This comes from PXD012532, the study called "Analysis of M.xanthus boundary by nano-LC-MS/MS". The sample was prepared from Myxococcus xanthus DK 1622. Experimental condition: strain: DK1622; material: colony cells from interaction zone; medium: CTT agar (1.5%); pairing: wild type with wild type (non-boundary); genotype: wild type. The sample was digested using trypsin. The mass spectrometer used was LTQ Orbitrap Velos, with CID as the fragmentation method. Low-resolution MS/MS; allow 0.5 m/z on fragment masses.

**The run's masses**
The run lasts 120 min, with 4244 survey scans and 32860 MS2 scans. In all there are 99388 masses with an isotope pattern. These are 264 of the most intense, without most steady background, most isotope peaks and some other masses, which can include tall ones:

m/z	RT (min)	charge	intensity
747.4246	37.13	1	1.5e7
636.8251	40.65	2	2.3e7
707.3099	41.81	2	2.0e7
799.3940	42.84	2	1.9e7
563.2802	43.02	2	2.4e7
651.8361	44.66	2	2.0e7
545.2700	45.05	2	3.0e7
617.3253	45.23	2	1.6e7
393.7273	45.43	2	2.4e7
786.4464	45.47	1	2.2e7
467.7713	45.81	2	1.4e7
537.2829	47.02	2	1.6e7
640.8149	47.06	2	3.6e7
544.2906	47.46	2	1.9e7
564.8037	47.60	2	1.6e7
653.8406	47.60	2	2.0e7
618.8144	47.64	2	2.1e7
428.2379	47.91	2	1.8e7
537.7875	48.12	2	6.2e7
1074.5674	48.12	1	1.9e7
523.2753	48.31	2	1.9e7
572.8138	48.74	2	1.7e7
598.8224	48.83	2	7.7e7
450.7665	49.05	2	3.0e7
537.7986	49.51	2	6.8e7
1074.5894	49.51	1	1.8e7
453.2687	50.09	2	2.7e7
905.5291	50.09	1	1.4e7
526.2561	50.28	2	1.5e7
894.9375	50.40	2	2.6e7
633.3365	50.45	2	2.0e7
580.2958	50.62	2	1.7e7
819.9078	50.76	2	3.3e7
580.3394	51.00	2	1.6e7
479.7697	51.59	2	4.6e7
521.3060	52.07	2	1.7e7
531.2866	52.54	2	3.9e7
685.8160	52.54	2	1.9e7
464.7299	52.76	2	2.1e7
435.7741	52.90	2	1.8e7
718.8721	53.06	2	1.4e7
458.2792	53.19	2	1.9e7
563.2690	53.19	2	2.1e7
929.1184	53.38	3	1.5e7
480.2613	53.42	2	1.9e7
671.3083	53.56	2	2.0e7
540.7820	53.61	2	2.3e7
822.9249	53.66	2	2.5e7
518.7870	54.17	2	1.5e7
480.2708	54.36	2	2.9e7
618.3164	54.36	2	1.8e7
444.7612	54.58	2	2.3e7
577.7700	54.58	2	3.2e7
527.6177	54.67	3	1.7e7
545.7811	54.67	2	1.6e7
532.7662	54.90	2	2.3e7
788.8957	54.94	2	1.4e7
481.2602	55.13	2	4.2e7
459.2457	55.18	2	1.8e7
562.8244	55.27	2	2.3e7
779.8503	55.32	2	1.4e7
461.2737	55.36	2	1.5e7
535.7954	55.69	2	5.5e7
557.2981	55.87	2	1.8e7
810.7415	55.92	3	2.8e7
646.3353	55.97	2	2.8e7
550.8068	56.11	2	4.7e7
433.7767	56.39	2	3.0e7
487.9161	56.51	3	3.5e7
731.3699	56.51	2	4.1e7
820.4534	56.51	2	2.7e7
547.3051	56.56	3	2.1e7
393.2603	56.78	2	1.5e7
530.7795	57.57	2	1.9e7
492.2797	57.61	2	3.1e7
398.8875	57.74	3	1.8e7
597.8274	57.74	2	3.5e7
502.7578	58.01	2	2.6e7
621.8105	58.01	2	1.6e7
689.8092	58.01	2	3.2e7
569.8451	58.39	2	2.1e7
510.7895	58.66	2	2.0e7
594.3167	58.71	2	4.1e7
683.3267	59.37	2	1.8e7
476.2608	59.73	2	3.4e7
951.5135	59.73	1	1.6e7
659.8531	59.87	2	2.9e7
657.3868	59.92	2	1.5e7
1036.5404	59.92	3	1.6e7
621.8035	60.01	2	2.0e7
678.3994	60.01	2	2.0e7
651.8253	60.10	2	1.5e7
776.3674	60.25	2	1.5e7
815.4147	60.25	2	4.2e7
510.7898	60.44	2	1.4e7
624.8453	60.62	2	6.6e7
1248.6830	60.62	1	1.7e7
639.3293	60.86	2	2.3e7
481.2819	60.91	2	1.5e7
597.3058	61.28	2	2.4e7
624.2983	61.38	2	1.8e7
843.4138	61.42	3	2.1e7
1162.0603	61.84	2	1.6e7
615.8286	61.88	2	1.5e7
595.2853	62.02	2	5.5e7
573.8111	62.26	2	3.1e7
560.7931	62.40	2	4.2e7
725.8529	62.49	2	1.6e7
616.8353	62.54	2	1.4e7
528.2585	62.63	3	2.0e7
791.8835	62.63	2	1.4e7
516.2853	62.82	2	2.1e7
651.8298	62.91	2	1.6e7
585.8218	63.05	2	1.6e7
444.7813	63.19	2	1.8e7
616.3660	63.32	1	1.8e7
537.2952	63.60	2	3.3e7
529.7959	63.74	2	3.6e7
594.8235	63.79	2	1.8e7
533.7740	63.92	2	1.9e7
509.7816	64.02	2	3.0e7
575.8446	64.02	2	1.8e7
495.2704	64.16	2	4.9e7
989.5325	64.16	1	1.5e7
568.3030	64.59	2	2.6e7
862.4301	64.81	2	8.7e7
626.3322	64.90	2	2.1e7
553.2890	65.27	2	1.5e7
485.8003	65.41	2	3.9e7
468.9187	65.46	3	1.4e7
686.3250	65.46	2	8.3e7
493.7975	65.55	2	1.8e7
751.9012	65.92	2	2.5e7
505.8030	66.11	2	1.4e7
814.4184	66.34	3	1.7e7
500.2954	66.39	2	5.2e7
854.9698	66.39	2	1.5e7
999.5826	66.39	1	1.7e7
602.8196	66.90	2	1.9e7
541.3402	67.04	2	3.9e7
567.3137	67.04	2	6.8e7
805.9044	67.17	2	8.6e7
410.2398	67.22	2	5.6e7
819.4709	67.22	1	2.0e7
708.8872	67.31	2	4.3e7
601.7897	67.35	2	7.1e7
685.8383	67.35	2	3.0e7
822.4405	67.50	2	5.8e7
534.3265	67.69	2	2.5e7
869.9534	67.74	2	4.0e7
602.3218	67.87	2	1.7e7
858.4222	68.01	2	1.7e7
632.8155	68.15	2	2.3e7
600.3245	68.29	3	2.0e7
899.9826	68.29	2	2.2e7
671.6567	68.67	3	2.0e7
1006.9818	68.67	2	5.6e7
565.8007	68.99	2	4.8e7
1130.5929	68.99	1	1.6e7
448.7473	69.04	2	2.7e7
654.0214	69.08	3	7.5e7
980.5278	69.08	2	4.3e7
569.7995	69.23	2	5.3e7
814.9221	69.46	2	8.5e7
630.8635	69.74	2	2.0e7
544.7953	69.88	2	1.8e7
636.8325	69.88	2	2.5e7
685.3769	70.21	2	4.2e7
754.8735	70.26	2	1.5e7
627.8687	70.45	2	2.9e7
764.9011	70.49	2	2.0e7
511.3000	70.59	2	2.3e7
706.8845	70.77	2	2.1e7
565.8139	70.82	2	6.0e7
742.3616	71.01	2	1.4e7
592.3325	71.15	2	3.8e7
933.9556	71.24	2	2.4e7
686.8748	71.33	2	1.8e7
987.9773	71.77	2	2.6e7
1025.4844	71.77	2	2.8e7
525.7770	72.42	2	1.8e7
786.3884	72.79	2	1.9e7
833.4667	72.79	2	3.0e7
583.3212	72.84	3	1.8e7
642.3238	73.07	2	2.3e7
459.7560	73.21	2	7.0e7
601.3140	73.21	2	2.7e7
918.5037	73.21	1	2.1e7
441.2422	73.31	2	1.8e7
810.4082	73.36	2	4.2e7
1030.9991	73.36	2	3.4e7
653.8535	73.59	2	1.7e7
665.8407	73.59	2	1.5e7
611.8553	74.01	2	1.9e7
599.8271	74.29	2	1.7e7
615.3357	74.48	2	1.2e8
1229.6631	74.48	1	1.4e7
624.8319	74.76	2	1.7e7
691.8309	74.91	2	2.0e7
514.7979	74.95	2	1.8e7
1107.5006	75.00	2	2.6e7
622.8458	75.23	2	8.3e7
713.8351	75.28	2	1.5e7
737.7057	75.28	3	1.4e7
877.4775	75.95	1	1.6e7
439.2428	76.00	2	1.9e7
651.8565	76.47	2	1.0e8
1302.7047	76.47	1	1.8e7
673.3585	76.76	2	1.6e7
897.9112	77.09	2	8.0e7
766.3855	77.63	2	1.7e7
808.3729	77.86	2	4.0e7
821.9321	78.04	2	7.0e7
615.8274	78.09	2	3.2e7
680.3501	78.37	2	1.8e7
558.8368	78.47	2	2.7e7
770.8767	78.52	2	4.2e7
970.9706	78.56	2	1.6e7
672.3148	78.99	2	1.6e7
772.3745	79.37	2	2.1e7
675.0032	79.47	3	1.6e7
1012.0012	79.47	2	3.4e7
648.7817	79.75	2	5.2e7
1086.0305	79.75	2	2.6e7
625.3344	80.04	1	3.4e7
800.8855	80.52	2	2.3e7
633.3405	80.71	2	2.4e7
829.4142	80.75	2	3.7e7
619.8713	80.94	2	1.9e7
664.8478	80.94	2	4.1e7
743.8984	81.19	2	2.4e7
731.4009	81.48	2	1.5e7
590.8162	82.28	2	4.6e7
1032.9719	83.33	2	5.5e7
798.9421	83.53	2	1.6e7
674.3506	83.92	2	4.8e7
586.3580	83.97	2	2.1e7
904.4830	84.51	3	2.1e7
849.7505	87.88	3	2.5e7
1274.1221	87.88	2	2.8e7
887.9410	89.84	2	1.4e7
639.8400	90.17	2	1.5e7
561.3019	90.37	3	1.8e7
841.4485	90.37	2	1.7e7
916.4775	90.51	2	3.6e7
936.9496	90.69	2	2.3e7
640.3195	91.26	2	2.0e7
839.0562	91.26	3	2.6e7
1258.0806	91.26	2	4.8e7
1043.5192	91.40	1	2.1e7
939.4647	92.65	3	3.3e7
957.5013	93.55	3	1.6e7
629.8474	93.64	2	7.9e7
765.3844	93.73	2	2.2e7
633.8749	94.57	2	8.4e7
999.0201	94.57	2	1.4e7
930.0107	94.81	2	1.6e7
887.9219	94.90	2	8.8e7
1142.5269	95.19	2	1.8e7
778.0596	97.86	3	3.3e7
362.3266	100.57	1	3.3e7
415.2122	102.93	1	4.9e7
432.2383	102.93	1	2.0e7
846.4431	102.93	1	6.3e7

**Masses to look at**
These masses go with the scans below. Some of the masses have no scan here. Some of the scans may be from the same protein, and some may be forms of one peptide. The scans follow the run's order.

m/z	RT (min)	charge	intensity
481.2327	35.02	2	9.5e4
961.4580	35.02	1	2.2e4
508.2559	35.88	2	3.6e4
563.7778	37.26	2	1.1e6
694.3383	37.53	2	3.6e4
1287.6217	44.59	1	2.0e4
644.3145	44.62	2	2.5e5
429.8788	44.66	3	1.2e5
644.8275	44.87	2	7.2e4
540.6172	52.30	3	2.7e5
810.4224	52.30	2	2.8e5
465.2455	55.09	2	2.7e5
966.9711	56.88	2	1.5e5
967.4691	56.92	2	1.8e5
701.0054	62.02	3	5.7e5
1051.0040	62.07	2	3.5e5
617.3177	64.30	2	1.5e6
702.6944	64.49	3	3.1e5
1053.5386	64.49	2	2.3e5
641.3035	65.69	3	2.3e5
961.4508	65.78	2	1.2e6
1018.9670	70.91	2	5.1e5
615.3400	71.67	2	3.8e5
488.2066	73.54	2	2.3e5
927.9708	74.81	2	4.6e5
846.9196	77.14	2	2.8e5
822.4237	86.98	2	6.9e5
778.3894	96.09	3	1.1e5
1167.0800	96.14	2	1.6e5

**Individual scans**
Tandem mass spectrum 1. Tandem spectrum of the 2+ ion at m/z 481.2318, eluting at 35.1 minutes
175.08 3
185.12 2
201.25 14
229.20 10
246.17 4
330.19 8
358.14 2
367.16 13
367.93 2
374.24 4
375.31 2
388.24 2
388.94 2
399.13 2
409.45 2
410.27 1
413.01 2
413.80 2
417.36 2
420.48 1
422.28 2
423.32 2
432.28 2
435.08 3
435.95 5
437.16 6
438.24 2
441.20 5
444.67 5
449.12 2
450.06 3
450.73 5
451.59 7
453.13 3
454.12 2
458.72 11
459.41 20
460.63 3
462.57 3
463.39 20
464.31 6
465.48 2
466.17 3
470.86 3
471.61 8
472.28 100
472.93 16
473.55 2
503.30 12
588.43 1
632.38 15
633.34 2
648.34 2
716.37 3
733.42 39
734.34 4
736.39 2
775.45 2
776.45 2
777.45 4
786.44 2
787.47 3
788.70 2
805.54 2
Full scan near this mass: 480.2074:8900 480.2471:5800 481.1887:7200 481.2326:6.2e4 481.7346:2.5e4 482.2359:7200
What each peak is: y(1) (175.08); a(2) (201.25); b(2) (229.20); y(2) (246.17); b(3) (330.19); y(6)²⁺ (367.16); y(3) (374.24); b(4)-H2O (441.20); b(4) (459.41); prec-H2O²⁺ (472.28); y(4) (503.30); y(5) (632.38); y(5) isotope (633.34); y(6) (733.42); y(6) isotope (734.34); b(7) (787.47)
Proposed sequence: DLTEEQAR (prob. 99%)
Protein: Small ribosomal subunit protein uS13 (rpsM, Q1D751)

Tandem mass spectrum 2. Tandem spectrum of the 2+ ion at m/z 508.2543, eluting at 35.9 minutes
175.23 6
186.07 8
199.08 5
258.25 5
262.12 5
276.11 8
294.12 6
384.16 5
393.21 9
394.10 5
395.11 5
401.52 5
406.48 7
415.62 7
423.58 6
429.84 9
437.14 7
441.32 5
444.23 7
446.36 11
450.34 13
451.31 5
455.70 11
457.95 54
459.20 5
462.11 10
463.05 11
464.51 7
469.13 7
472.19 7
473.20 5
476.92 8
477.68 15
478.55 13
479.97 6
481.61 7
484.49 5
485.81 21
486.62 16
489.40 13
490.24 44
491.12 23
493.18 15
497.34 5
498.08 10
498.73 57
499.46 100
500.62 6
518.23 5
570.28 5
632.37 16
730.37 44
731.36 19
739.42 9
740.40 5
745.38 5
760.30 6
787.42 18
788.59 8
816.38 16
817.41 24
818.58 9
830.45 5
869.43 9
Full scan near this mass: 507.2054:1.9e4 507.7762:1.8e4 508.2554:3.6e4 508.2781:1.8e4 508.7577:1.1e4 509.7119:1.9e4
What each peak is: b(2) (199.08); y(2) (262.12); b(4) (384.16); b(5)-H2O (437.14); y(4) (446.36); y(9)²⁺ (457.95); prec-H2O²⁺ (499.46); b(6) (570.28); y(6) (632.37); y(7) (760.30); y(8) (817.41); y(8) isotope (818.58); b(9) (869.43)
Proposed sequence: TPGQADALDK (prob. 99%)
Protein: Adenylate kinase (adk, Q1D754)

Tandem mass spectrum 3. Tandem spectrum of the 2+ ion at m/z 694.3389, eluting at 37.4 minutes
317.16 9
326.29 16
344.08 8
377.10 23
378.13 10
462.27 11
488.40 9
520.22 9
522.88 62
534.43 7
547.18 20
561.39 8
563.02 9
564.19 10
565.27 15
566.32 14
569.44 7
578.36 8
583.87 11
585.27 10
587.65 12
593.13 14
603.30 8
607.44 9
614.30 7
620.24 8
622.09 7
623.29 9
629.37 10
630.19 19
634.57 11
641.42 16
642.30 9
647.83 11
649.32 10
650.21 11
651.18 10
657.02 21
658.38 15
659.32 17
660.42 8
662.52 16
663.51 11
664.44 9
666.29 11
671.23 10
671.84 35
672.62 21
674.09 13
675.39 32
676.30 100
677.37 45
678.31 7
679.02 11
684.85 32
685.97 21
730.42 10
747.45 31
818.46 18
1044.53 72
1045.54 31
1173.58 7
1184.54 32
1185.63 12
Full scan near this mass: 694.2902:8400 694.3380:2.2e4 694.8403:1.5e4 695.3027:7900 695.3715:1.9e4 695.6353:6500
What each peak is: b(3)-H2O (326.29); b(3) (344.08); y(5) (488.40); y(11)²⁺ (522.88); y(6)-H2O (585.27); y(6) (603.30); b(6)-H2O (623.29); b(6) (641.42); prec-H2O²⁺ (684.85); y(8)-NH3 (730.42); y(8) (747.45); y(9) (818.46); y(11) (1044.53); y(11) isotope (1045.54); y(12) (1173.58)
Proposed sequence: LTEPEAGSDAAAQK (prob. 85%)
Protein: Cyclohexane-1-carbonyl-CoA dehydrogenase (MXAN_3797, Q1D5U4)

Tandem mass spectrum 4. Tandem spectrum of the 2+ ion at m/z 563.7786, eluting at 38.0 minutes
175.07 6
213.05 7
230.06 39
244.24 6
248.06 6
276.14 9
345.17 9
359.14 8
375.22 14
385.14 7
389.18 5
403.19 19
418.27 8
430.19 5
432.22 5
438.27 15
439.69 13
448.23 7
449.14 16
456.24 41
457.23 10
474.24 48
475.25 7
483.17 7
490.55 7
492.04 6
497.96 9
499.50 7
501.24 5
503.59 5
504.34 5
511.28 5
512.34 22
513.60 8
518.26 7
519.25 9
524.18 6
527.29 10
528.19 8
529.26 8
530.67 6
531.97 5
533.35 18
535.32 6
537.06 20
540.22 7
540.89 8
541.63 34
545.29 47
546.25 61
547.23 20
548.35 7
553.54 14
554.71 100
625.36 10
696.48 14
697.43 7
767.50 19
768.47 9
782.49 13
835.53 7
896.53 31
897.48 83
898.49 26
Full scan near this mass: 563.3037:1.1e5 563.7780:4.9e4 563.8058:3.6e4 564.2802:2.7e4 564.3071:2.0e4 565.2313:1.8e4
What each peak is: y(1) (175.07); b(2)-NH3 (213.05); b(2) (230.06); y(3) (359.14); y(4) (430.19); b(4)-H2O (438.27); b(4) (456.24); b(4) isotope (457.23); y(5) (501.24); b(5) (527.29); prec-H2O²⁺ (554.71); y(8)-H2O (782.49); y(9) (897.48); y(9) isotope (898.49)
Proposed sequence: DNPEAVAASPR (prob. 70%)
Protein: Methyl-accepting chemotaxis protein (MXAN_6962, Q1CWZ6), if the peptide is right

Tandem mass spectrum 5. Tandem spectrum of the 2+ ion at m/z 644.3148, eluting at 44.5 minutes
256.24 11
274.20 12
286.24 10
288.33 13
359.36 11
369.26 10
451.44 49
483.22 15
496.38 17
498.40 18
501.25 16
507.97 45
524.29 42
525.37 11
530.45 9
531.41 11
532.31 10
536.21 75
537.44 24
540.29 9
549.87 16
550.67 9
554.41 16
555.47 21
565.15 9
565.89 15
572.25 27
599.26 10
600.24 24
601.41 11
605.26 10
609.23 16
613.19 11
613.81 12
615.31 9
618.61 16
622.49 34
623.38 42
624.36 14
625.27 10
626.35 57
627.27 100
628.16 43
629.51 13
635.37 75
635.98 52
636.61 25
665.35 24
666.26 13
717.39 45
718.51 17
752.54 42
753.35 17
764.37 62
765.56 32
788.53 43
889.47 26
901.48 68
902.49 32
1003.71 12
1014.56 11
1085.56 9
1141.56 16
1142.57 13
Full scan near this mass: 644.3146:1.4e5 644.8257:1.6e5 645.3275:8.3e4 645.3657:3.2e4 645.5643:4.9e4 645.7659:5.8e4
What each peak is: b(3) (274.20); b(4)-H2O (369.26); y(7)²⁺ (451.44); y(8)²⁺ (507.97); b(5) (524.29); b(5) isotope (525.37); y(4) (536.21); b(6)-H2O (605.26); b(6) (623.38); b(6) isotope (624.36); prec-H2O²⁺ (635.37); y(5) (665.35); y(5) isotope (666.26); b(7) (752.54); b(7) isotope (753.35); y(6) (764.37); y(6) isotope (765.56); y(7) (901.48); y(7) isotope (902.49); y(8) (1014.56); b(10) (1141.56); b(10) isotope (1142.57)
Proposed sequence: ASDIHVEPYEK (prob. 99%)
Protein: Type IV pilus assembly ATPase PilB (pilB, Q1D098)

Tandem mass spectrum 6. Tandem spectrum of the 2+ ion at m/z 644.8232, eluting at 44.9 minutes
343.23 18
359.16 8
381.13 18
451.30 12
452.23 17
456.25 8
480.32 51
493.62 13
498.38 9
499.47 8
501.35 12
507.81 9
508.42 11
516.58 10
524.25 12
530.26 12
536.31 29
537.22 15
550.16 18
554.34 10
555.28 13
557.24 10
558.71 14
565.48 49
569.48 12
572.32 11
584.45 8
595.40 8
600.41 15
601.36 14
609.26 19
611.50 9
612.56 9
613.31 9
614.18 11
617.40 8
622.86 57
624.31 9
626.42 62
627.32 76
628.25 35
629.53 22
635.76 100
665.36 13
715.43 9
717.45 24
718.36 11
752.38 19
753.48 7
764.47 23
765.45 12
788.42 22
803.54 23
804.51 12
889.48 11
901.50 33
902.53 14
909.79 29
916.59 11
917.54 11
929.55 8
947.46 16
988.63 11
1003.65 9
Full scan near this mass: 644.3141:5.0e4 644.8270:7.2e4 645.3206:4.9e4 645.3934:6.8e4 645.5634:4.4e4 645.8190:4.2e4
What each peak is: a(4) (359.16); y(7)²⁺ (451.30); y(8)²⁺ (507.81); b(5) (524.25); y(4) (536.31); y(9)²⁺ (565.48); a(6) (595.40); prec-H2O²⁺ (635.76); y(5) (665.36); b(7) (752.38); b(7) isotope (753.48); y(6) (764.47); y(6) isotope (765.45); y(7) (901.50); y(7) isotope (902.53)
Proposed sequence: ASDIHVEPYEK at M+1 (prob. 90%)
Protein: Type IV pilus assembly ATPase PilB (pilB, Q1D098)

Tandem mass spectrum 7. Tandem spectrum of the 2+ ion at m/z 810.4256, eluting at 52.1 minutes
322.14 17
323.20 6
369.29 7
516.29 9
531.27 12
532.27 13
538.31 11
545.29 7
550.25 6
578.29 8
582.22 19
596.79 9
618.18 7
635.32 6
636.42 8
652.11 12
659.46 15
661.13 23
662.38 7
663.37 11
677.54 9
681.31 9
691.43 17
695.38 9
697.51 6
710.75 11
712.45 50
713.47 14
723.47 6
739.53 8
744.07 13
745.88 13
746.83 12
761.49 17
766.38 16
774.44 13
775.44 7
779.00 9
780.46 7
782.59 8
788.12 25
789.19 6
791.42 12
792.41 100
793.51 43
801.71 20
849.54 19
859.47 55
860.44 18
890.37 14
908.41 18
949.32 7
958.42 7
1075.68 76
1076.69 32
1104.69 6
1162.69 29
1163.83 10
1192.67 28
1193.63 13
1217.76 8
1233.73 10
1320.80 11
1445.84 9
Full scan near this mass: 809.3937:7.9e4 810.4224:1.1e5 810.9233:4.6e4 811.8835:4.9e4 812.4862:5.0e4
What each peak is: b(4)-H2O (369.29); y(4) (516.29); y(9)²⁺ (538.31); b(6) (545.29); y(12)²⁺ (661.13); y(6)-NH3 (695.38); y(6) (712.45); y(6) isotope (713.47); b(14)²⁺ (723.47); y(14)²⁺ (745.88); prec-H2O²⁺ (801.71); y(7) (849.54); b(9)-H2O (890.37); b(9) (908.41); y(9) (1075.68); y(9) isotope (1076.69); b(11) (1104.69); y(10) (1162.69); y(10) isotope (1163.83); b(12) (1217.76); y(11) (1233.73); y(12) (1320.80); b(14) (1445.84)
Proposed sequence: EAVSASPEHPVLIDR (prob. 99%)
Protein: Carbamoyl phosphate synthase large chain (carB, Q1D6Y8)

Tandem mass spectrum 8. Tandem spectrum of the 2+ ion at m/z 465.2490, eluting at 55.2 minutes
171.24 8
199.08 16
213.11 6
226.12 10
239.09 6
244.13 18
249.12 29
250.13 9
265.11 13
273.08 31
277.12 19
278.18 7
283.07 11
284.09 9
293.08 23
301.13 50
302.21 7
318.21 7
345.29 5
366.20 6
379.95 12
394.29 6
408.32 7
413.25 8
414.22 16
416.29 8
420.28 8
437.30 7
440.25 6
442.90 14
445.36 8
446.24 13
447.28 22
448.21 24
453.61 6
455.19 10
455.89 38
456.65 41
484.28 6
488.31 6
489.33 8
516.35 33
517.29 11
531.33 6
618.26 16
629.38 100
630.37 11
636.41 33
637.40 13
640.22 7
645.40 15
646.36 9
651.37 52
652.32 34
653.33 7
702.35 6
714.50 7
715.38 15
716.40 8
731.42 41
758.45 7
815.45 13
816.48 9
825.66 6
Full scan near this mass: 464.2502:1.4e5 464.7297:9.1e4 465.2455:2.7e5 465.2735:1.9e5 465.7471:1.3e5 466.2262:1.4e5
What each peak is: y(2)-H2O (226.12); y(2) (244.13); a(2) (273.08); b(2)-H2O (283.07); b(2) or y(3) (301.13); y(7)²⁺ (408.32); b(3) (414.22); prec-H2O²⁺ (456.65); y(5) (516.35); y(5) isotope (517.29); y(6) (629.38); y(6) isotope (630.37); y(7) (815.45); y(7) isotope (816.48)
Proposed sequence: NWITNGPK (prob. 35%)
Protein: Cyclohexane-1-carbonyl-CoA dehydrogenase (MXAN_3797, Q1D5U4), if the peptide is right

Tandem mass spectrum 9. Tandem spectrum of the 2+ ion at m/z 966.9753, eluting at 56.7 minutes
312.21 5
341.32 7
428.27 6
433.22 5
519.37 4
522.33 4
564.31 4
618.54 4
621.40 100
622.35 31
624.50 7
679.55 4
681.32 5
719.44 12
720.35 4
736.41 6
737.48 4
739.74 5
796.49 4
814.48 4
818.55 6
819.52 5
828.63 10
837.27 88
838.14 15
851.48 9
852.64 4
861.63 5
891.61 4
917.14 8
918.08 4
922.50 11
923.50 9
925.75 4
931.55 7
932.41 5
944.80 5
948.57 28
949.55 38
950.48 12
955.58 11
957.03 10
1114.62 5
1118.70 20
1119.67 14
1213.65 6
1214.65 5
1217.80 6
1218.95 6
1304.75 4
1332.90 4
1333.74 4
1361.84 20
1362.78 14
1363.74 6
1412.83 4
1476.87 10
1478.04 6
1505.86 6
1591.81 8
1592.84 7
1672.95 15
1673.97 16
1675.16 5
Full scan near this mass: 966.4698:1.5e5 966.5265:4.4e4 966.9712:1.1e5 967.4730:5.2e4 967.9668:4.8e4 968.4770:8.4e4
What each peak is: y(3) (341.32); y(6) (719.44); y(6) isotope (720.35); b(8)-H2O (796.49); b(8) (814.48); y(7) (818.55); y(15)²⁺ (837.27); y(16)²⁺ (917.14); a(9) (949.55); y(8) (955.58); b(10) (1114.62); y(9) (1118.70); y(9) isotope (1119.67); b(11) (1213.65); b(11) isotope (1214.65); y(10) (1217.80); y(11) (1304.75); y(12) (1361.84); y(12) isotope (1362.78); y(13) (1476.87); y(13) isotope (1478.04); b(14) (1591.81); b(14) isotope (1592.84); y(15) (1672.95); y(15) isotope (1673.97)
Proposed sequence: VC[Carbamidomethyl]PVDGSVYHVYQSPPK at M+1 (prob. 99%)
Protein: Adenylate kinase (adk, Q1D754)

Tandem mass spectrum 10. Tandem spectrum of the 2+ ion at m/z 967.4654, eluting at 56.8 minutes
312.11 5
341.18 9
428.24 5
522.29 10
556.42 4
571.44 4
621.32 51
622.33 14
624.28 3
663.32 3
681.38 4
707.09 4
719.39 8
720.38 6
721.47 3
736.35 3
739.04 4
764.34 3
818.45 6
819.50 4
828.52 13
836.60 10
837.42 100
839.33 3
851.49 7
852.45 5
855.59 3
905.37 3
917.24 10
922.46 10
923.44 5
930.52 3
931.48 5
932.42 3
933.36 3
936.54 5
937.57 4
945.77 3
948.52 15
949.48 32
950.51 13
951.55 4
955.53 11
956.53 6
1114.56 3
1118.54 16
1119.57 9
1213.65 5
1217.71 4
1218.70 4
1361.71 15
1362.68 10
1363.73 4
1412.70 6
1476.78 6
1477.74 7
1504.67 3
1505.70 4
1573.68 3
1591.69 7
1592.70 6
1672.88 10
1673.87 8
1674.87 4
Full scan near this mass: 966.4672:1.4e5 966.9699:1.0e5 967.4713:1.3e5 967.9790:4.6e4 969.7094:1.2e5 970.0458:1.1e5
What each peak is: y(3) (341.18); y(5) (556.42); y(12)²⁺ (681.38); y(6) (719.39); y(13)²⁺ (739.04); y(7) (818.45); y(7) isotope (819.50); y(16)²⁺ (917.24); a(9) (949.48); y(8) (955.53); y(8) isotope (956.53); b(10) (1114.56); y(9) (1118.54); y(9) isotope (1119.57); b(11) (1213.65); y(10) (1217.71); y(12) (1361.71); y(12) isotope (1362.68); b(13) (1504.67); b(14)-H2O (1573.68); b(14) (1591.69); b(14) isotope (1592.70); y(15) (1672.88); y(15) isotope (1673.87)
Proposed sequence: VC[Carbamidomethyl]PVDGSVYHVYQSPPK at M+2 (prob. 98%)
Protein: Adenylate kinase (adk, Q1D754)

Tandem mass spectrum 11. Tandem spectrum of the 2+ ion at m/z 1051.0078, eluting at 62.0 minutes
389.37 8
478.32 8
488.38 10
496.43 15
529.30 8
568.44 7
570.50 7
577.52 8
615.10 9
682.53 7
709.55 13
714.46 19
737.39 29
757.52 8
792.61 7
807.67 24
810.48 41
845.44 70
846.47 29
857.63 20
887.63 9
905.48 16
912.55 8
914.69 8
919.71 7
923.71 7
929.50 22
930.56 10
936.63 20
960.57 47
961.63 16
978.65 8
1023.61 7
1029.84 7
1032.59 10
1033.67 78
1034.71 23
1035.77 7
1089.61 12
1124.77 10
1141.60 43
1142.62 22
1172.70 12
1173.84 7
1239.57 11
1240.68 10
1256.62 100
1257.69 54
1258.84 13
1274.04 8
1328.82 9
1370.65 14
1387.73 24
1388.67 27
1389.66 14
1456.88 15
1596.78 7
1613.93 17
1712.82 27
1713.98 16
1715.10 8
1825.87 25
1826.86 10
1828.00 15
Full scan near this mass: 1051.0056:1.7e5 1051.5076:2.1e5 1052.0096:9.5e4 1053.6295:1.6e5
What each peak is: y(3) (389.37); y(4) (488.38); b(5)-NH3 (529.30); y(6) (714.46); y(7) (845.44); y(7) isotope (846.47); b(8)-NH3 (912.55); b(8) (929.50); b(8) isotope (930.56); y(8) (960.57); y(8) isotope (961.63); b(10) (1141.60); b(10) isotope (1142.62); y(10) (1172.70); y(10) isotope (1173.84); b(11)-NH3 (1239.57); b(11)-NH3 isotope (1240.68); b(11) (1256.62); b(11) isotope (1257.69); y(11) (1328.82); b(12)-NH3 (1370.65); b(12) (1387.73); y(12) (1456.88); b(14)-NH3 (1596.78); b(15) (1712.82); b(15) isotope (1713.98); b(16) (1825.87); b(16) isotope (1826.86)
Proposed sequence: C[Carbamidomethyl]NTGLVQRPDDMPEVIEK (prob. 99%)
Protein: Adenylate kinase (adk, Q1D754)

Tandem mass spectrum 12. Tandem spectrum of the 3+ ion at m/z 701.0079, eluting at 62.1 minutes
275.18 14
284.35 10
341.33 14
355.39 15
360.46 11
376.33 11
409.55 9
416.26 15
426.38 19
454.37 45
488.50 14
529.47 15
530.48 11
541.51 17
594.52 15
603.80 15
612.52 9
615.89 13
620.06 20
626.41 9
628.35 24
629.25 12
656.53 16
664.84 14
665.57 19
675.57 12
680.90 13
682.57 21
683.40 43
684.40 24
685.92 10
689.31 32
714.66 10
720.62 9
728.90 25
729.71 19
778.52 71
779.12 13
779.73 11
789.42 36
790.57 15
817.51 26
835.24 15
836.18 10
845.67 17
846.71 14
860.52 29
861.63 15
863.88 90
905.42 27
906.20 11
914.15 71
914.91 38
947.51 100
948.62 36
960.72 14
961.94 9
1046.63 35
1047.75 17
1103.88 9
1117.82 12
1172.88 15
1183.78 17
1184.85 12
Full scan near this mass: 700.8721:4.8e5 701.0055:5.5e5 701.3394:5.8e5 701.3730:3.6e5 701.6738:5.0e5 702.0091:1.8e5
What each peak is: b(2) (275.18); y(4) (488.50); y(11)²⁺ (664.84); y(12)²⁺ (728.90); y(13)²⁺ (778.52); y(14)²⁺ (835.24); y(15)²⁺ (863.88); y(16)²⁺ (914.15)
Proposed sequence: C[Carbamidomethyl]NTGLVQRPDDMPEVIEK (prob. 99%)
Protein: Adenylate kinase (adk, Q1D754)

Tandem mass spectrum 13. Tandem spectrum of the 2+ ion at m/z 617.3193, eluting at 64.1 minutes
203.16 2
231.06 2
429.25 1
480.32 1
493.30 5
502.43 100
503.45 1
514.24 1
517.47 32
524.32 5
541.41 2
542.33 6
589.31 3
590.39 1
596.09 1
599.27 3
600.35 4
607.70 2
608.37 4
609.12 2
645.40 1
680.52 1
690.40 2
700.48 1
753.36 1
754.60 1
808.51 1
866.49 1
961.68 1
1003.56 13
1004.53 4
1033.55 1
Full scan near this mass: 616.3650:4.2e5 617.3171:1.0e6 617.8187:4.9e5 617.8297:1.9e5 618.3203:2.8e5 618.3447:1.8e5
What each peak is: y(9)-H2O²⁺ (493.30); y(9)²⁺ (502.43); y(5) (589.31); y(5) isotope (590.39); prec-H2O²⁺ (608.37); y(9) (1003.56); y(9) isotope (1004.53)
Proposed sequence: MVPTDTPGFIR (prob. 65%)
Protein: Cyclohexane-1-carbonyl-CoA dehydrogenase (MXAN_3797, Q1D5U4), if the peptide is right

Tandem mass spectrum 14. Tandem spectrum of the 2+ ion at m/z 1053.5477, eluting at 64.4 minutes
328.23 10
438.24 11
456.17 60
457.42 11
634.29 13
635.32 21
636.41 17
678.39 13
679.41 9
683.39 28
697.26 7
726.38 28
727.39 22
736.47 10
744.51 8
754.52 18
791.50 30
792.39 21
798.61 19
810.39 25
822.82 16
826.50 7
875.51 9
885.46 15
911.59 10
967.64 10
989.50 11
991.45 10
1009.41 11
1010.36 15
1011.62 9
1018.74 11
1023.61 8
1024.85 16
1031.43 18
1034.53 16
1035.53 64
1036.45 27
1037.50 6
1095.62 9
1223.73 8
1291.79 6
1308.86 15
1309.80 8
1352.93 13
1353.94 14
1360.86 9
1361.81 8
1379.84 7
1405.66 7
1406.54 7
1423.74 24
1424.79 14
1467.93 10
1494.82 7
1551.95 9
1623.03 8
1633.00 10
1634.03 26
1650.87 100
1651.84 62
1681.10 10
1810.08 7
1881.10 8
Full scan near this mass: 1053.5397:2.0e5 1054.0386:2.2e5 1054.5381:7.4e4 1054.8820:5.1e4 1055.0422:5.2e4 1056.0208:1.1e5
What each peak is: y(4)-H2O (438.24); y(4) (456.17); y(7) (683.39); a(7) (726.38); b(7)-H2O (736.47); b(7) (754.52); y(8) (798.61); y(9) (911.59); y(19)²⁺ (989.50); b(9) (1011.62); y(10) (1024.85); y(11) (1095.62); y(12) (1223.73); b(12)-NH3 (1291.79); b(12) (1308.86); b(12) isotope (1309.80); y(13) (1352.93); b(13)-H2O (1405.66); b(13)-H2O isotope (1406.54); b(13) (1423.74); b(13) isotope (1424.79); y(14) (1467.93); b(14) (1494.82); b(15) (1551.95); a(16) (1623.03); b(16)-H2O (1633.00); b(16)-NH3 (1634.03); b(16) (1650.87); b(16) isotope (1651.84); y(16) (1681.10); y(17) (1810.08); y(18) (1881.10)
Proposed sequence: KPAENVDEQALIDAGVPPDK (prob. 90%)
Protein: Type IV pilus assembly ATPase PilB (pilB, Q1D098)

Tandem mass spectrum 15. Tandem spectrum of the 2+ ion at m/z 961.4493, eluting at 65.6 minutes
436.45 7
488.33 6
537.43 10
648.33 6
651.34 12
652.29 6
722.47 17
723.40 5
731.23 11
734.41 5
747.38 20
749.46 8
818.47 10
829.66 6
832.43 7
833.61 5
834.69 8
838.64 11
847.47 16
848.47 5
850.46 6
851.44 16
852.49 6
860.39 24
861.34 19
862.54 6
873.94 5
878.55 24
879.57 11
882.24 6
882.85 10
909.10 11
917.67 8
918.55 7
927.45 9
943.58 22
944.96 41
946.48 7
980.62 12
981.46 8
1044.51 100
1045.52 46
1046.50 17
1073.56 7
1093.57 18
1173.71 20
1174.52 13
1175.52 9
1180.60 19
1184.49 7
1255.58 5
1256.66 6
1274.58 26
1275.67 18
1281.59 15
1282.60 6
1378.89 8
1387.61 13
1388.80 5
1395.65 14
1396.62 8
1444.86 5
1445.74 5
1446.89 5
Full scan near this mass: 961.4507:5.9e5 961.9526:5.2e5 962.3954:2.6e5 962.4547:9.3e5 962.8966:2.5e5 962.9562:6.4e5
Against scan 3, this peptide measures about 534.22 Da heavier. Recurring here: that scan's y(5), y(8), y(9) and y(11). Shifted by that mass: that scan's b(3) to 878.55 (b(8) here).
What each peak is: y(5) (488.33); b(6) (648.33); y(8) (747.38); b(7) (749.46); y(9) (818.47); a(8) (850.46); b(8)-H2O (860.39); b(8) (878.55); b(8) isotope (879.57); y(11) (1044.51); y(11) isotope (1045.52); y(13)-H2O (1256.66); y(13) (1274.58); y(13) isotope (1275.67); y(14) (1387.61); y(14) isotope (1388.80)
Proposed sequence: LGC[Carbamidomethyl]FGLTEPEAGSDAAAQK (prob. 90%)
Protein: Cyclohexane-1-carbonyl-CoA dehydrogenase (MXAN_3797, Q1D5U4)

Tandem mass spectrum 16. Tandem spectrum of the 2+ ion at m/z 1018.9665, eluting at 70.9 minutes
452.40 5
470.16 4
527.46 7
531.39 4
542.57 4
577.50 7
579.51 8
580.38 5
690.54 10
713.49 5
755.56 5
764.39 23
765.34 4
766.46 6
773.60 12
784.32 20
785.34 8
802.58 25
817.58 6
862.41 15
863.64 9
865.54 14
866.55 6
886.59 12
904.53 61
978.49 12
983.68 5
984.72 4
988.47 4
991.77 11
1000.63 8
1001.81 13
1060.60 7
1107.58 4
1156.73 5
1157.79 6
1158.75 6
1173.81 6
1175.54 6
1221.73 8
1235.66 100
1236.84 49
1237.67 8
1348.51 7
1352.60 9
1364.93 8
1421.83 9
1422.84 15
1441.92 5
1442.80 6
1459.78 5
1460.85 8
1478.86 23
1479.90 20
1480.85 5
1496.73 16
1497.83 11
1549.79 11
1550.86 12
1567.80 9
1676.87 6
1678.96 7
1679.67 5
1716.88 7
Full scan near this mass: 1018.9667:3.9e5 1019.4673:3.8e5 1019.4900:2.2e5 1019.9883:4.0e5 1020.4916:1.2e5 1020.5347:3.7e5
What each peak is: a(6) (531.39); y(5) (577.50); y(6) (690.54); b(9)-H2O (784.32); b(9)-H2O isotope (785.34); b(9) (802.58); y(8) (862.41); y(19)²⁺ (983.68); y(9) (991.77); b(12)-H2O (1157.79); b(12) (1175.54); y(11) (1235.66); y(11) isotope (1236.84); y(12) (1364.93); y(13) (1421.83); b(15)-H2O (1442.80); b(15) (1460.85); y(14) (1478.86); y(14) isotope (1479.90); y(15) (1549.79); y(15) isotope (1550.86); y(16) (1678.96)
Proposed sequence: ASVTEAGGEPFEGDLSDVEK (prob. 99%)
Protein: NAD dependent epimerase/dehydratase family protein (MXAN_5850, Q1D036)

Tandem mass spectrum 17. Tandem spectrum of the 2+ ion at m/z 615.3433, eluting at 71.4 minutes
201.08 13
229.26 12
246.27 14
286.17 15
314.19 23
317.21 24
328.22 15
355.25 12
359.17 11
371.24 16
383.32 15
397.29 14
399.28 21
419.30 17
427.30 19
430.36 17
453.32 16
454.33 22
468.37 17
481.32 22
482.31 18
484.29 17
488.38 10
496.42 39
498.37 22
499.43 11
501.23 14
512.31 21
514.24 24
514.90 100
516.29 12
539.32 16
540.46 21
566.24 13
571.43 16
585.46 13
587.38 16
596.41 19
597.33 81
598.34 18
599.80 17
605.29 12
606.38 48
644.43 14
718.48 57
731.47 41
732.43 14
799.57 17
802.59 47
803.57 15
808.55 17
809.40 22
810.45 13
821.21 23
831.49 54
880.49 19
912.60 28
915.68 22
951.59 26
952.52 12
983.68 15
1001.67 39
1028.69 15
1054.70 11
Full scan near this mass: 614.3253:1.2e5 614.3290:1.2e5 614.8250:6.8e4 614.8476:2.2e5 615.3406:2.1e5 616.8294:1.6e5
What each peak is: a(2) (201.08); b(2) or y(2)-NH3 (229.26); y(2) (246.27); b(3) (286.17); y(3) (359.17); a(4) (371.24); b(4) (399.28); y(4) (488.38); b(5) (512.31); prec-H2O²⁺ (606.38); y(6) (718.48); y(7) (831.49); y(9) (1001.67)
Proposed sequence: VEGLLTEELAR (prob. 99%)
Protein: Peptidase, M16 (Pitrilysin) family (MXAN_0791, Q1DE69)

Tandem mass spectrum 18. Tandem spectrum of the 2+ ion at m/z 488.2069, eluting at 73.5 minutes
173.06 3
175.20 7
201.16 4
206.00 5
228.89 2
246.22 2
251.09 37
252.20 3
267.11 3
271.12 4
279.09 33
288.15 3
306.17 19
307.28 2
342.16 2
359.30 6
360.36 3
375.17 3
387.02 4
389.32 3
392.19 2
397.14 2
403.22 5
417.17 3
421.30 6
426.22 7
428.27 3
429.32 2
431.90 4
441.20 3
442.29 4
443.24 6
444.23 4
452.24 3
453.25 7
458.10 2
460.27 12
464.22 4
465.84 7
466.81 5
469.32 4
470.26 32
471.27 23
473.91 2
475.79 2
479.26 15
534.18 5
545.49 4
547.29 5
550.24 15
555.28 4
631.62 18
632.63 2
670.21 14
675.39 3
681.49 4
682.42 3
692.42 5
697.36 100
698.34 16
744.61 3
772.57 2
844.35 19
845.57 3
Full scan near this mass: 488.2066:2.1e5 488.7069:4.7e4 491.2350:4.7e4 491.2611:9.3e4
What each peak is: y(1) (175.20); a(2) (251.09); b(2) (279.09); y(2)-H2O (288.15); y(2) (306.17); y(3)-H2O (403.22); y(3) (421.30); b(3) (426.22); prec-H2O²⁺ (479.26); y(4) (550.24); b(4) (555.28); b(5) (670.21); y(5) (697.36); y(5) isotope (698.34); y(6) (844.35)
Proposed sequence: MFFEDMR (prob. 99%)
Protein: Cyclohexane-1-carbonyl-CoA dehydrogenase (MXAN_3797, Q1D5U4)

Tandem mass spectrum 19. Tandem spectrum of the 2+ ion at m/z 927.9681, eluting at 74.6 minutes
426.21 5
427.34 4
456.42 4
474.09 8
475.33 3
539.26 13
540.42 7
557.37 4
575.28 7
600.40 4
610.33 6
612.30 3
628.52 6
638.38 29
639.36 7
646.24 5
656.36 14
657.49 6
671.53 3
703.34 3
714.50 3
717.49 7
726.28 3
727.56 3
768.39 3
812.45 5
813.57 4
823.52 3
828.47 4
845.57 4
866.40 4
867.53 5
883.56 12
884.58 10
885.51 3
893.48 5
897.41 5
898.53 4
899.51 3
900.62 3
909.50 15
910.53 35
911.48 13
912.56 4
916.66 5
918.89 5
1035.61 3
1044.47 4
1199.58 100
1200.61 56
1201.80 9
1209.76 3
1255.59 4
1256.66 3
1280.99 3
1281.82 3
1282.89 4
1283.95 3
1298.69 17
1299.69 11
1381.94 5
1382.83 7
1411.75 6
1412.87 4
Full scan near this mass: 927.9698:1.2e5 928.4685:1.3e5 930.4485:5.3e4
What each peak is: b(4)-H2O (426.21); b(5)-H2O (539.26); y(5) (575.28); y(12)²⁺ (600.40); b(6)-H2O (638.38); b(6)-H2O isotope (639.36); y(6) (646.24); b(6) (656.36); b(6) isotope (657.49); y(7) (717.49); y(8) (845.57); y(12) (1199.58); y(12) isotope (1200.61); b(12) (1209.76); y(13) (1298.69); y(13) isotope (1299.69); y(14) (1411.75); y(14) isotope (1412.87)
Proposed sequence: TVGWLVPADAQAATPDSR (prob. 99%)
Protein: Peptidase, M16 (Pitrilysin) family (MXAN_0791, Q1DE69)

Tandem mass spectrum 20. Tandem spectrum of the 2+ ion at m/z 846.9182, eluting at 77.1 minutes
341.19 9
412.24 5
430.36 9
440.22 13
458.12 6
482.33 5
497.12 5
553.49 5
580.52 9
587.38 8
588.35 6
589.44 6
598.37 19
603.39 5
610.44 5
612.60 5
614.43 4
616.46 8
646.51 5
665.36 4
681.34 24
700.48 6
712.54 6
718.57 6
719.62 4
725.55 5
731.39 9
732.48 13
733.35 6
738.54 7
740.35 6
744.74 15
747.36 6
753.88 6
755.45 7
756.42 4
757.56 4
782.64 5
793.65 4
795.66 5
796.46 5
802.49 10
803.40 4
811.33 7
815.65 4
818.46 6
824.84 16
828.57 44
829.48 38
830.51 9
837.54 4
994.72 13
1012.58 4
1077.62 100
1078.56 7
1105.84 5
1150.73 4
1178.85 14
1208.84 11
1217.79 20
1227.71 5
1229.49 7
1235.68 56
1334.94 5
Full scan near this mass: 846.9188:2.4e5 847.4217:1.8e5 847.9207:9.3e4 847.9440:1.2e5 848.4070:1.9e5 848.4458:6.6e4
What each peak is: b(4)-H2O (341.19); a(5) (430.36); b(5)-H2O (440.22); b(5) (458.12); b(7)-H2O (598.37); b(7) (616.46); y(5) (681.34); b(11)-H2O (994.72); b(11) (1012.58); y(9) (1077.62); y(9) isotope (1078.56); y(10) (1178.85); y(11)-H2O (1217.79); y(11) (1235.68); y(12) (1334.94)
Proposed sequence: SVDGVGTPEGIYEEIK (prob. 90%)
Protein: Adenylate kinase (adk, Q1D754)

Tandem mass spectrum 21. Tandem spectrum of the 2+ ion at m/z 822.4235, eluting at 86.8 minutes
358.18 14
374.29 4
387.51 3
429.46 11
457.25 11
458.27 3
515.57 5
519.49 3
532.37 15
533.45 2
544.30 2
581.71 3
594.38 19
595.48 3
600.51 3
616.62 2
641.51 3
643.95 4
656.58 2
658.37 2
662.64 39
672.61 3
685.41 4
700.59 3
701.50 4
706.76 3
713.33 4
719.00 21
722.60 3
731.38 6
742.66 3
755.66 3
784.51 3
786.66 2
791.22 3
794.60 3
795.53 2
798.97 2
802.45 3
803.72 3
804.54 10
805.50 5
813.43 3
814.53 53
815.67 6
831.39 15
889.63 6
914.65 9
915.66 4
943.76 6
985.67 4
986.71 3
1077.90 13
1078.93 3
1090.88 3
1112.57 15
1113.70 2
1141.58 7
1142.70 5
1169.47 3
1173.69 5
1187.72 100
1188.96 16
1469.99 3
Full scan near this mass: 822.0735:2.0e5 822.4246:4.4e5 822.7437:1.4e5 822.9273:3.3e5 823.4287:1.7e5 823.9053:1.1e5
What each peak is: b(3) (358.18); b(4) (457.25); b(4) isotope (458.27); y(4) (532.37); y(4) isotope (533.45); y(10)²⁺ (594.38); y(11)²⁺ (643.95); a(7) (802.45); y(7) (814.53); y(7) isotope (815.67); b(10) (1112.57); b(10) isotope (1113.70); y(10) (1187.72)
Proposed sequence: LEDVPFEPGQPLFR (prob. 99%)
Protein: Uncharacterized protein (MXAN_1170, Q1DD43)

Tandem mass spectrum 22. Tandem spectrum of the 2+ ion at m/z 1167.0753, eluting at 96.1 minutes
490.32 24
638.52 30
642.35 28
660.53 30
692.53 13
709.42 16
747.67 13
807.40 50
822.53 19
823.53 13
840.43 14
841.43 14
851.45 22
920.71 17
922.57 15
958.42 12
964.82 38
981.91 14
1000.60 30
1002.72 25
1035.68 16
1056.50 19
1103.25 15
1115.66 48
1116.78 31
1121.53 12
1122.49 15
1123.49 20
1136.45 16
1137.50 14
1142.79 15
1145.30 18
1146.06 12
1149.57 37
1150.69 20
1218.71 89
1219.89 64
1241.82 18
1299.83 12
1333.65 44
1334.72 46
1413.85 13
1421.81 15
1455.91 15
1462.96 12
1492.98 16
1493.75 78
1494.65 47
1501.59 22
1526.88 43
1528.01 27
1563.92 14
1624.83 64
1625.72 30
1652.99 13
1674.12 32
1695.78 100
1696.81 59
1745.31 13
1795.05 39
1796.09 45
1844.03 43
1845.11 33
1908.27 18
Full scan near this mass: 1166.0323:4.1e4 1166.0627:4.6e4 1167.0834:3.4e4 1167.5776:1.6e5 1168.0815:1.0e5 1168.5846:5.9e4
What each peak is: y(4) (490.32); b(7) (638.52); y(6) (660.53); b(8)-NH3 (692.53); b(8) (709.42); y(13)²⁺ (747.67); y(7) (807.40); b(9)-H2O (822.53); b(9) (840.43); y(8) (920.71); b(10) (1000.60); y(20)²⁺ (1103.25); b(11) (1115.66); b(11) isotope (1116.78); y(11) (1218.71); y(11) isotope (1219.89); b(13) (1299.83); y(12) (1333.65); y(12) isotope (1334.72); b(14) (1413.85); y(13) (1493.75); y(13) isotope (1494.65); b(15) (1526.88); b(15) isotope (1528.01); y(14) (1624.83); y(14) isotope (1625.72); y(15) (1695.78); y(15) isotope (1696.81); y(16) (1795.05); y(16) isotope (1796.09); b(18) (1844.03); b(18) isotope (1845.11)
Proposed sequence: AGPSLIVAMC[Carbamidomethyl]DPSNIFAVDDLK (prob. 99%)
Protein: Type IV pilus assembly ATPase PilB (pilB, Q1D098)

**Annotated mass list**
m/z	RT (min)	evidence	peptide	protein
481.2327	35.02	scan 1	DLTEEQAR	rpsM
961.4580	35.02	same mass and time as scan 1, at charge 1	DLTEEQAR	rpsM
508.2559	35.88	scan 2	TPGQADALDK	adk
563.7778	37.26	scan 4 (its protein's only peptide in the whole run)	DNPEAVAASPR (uncertain)	Methyl-accepting chemotaxis protein (Q1CWZ6), if the peptide is right (rests on one peptide)
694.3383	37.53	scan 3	LTEPEAGSDAAAQK	Cyclohexane-1-carbonyl-CoA dehydrogenase (Q1D5U4)
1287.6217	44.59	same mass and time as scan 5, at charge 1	ASDIHVEPYEK	pilB
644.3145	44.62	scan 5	ASDIHVEPYEK	pilB
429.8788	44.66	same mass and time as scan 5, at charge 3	ASDIHVEPYEK	pilB
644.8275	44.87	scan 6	ASDIHVEPYEK at M+1	pilB
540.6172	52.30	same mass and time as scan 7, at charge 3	EAVSASPEHPVLIDR	carB
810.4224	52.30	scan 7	EAVSASPEHPVLIDR	carB
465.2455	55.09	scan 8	NWITNGPK (only a guess)	Cyclohexane-1-carbonyl-CoA dehydrogenase (Q1D5U4), if the peptide is right
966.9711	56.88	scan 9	VC[Carbamidomethyl]PVDGSVYHVYQSPPK at M+1	adk
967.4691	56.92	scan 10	VC[Carbamidomethyl]PVDGSVYHVYQSPPK at M+2	adk
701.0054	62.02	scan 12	C[Carbamidomethyl]NTGLVQRPDDMPEVIEK	adk
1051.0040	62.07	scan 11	C[Carbamidomethyl]NTGLVQRPDDMPEVIEK	adk
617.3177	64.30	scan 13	MVPTDTPGFIR (uncertain)	Cyclohexane-1-carbonyl-CoA dehydrogenase (Q1D5U4), if the peptide is right
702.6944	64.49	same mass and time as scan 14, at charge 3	KPAENVDEQALIDAGVPPDK	pilB
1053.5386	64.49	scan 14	KPAENVDEQALIDAGVPPDK	pilB
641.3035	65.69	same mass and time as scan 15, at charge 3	LGC[Carbamidomethyl]FGLTEPEAGSDAAAQK	Cyclohexane-1-carbonyl-CoA dehydrogenase (Q1D5U4)
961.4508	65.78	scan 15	LGC[Carbamidomethyl]FGLTEPEAGSDAAAQK	Cyclohexane-1-carbonyl-CoA dehydrogenase (Q1D5U4)
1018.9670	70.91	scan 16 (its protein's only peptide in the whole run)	ASVTEAGGEPFEGDLSDVEK	NAD dependent epimerase/dehydratase family protein (Q1D036) (rests on one peptide)
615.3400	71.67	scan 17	VEGLLTEELAR	Peptidase, M16 (Pitrilysin) family (Q1DE69)
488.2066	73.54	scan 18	MFFEDMR	Cyclohexane-1-carbonyl-CoA dehydrogenase (Q1D5U4)
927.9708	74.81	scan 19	TVGWLVPADAQAATPDSR	Peptidase, M16 (Pitrilysin) family (Q1DE69)
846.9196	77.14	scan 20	SVDGVGTPEGIYEEIK	adk
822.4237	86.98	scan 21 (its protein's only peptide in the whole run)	LEDVPFEPGQPLFR	Uncharacterized protein (Q1DD43) (rests on one peptide)
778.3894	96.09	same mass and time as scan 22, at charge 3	AGPSLIVAMC[Carbamidomethyl]DPSNIFAVDDLK	pilB
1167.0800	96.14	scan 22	AGPSLIVAMC[Carbamidomethyl]DPSNIFAVDDLK	pilB

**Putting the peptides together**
- Scans 2, 9, 10, 11, 12 and 20: 4 peptides of Adenylate kinase (adk, Q1D754). These scans cover residues 89-98, 129-145, 153-170 and 194-209 of its 215 residues.
- Scans 3, 15 and 18: 3 peptides of Cyclohexane-1-carbonyl-CoA dehydrogenase (MXAN_3797, Q1D5U4). These scans cover residues 120-138 and 212-218 of its 380 residues. Scans 8 and 13 may belong here too.
- Scans 5, 6, 14 and 22: 3 peptides of Type IV pilus assembly ATPase PilB (pilB, Q1D098). These scans cover residues 93-114, 195-205 and 459-478 of its 566 residues.
- Scans 17 and 19: 2 peptides of Peptidase, M16 (Pitrilysin) family (MXAN_0791, Q1DE69). These scans cover residues 374-384 and 462-479 of its 484 residues.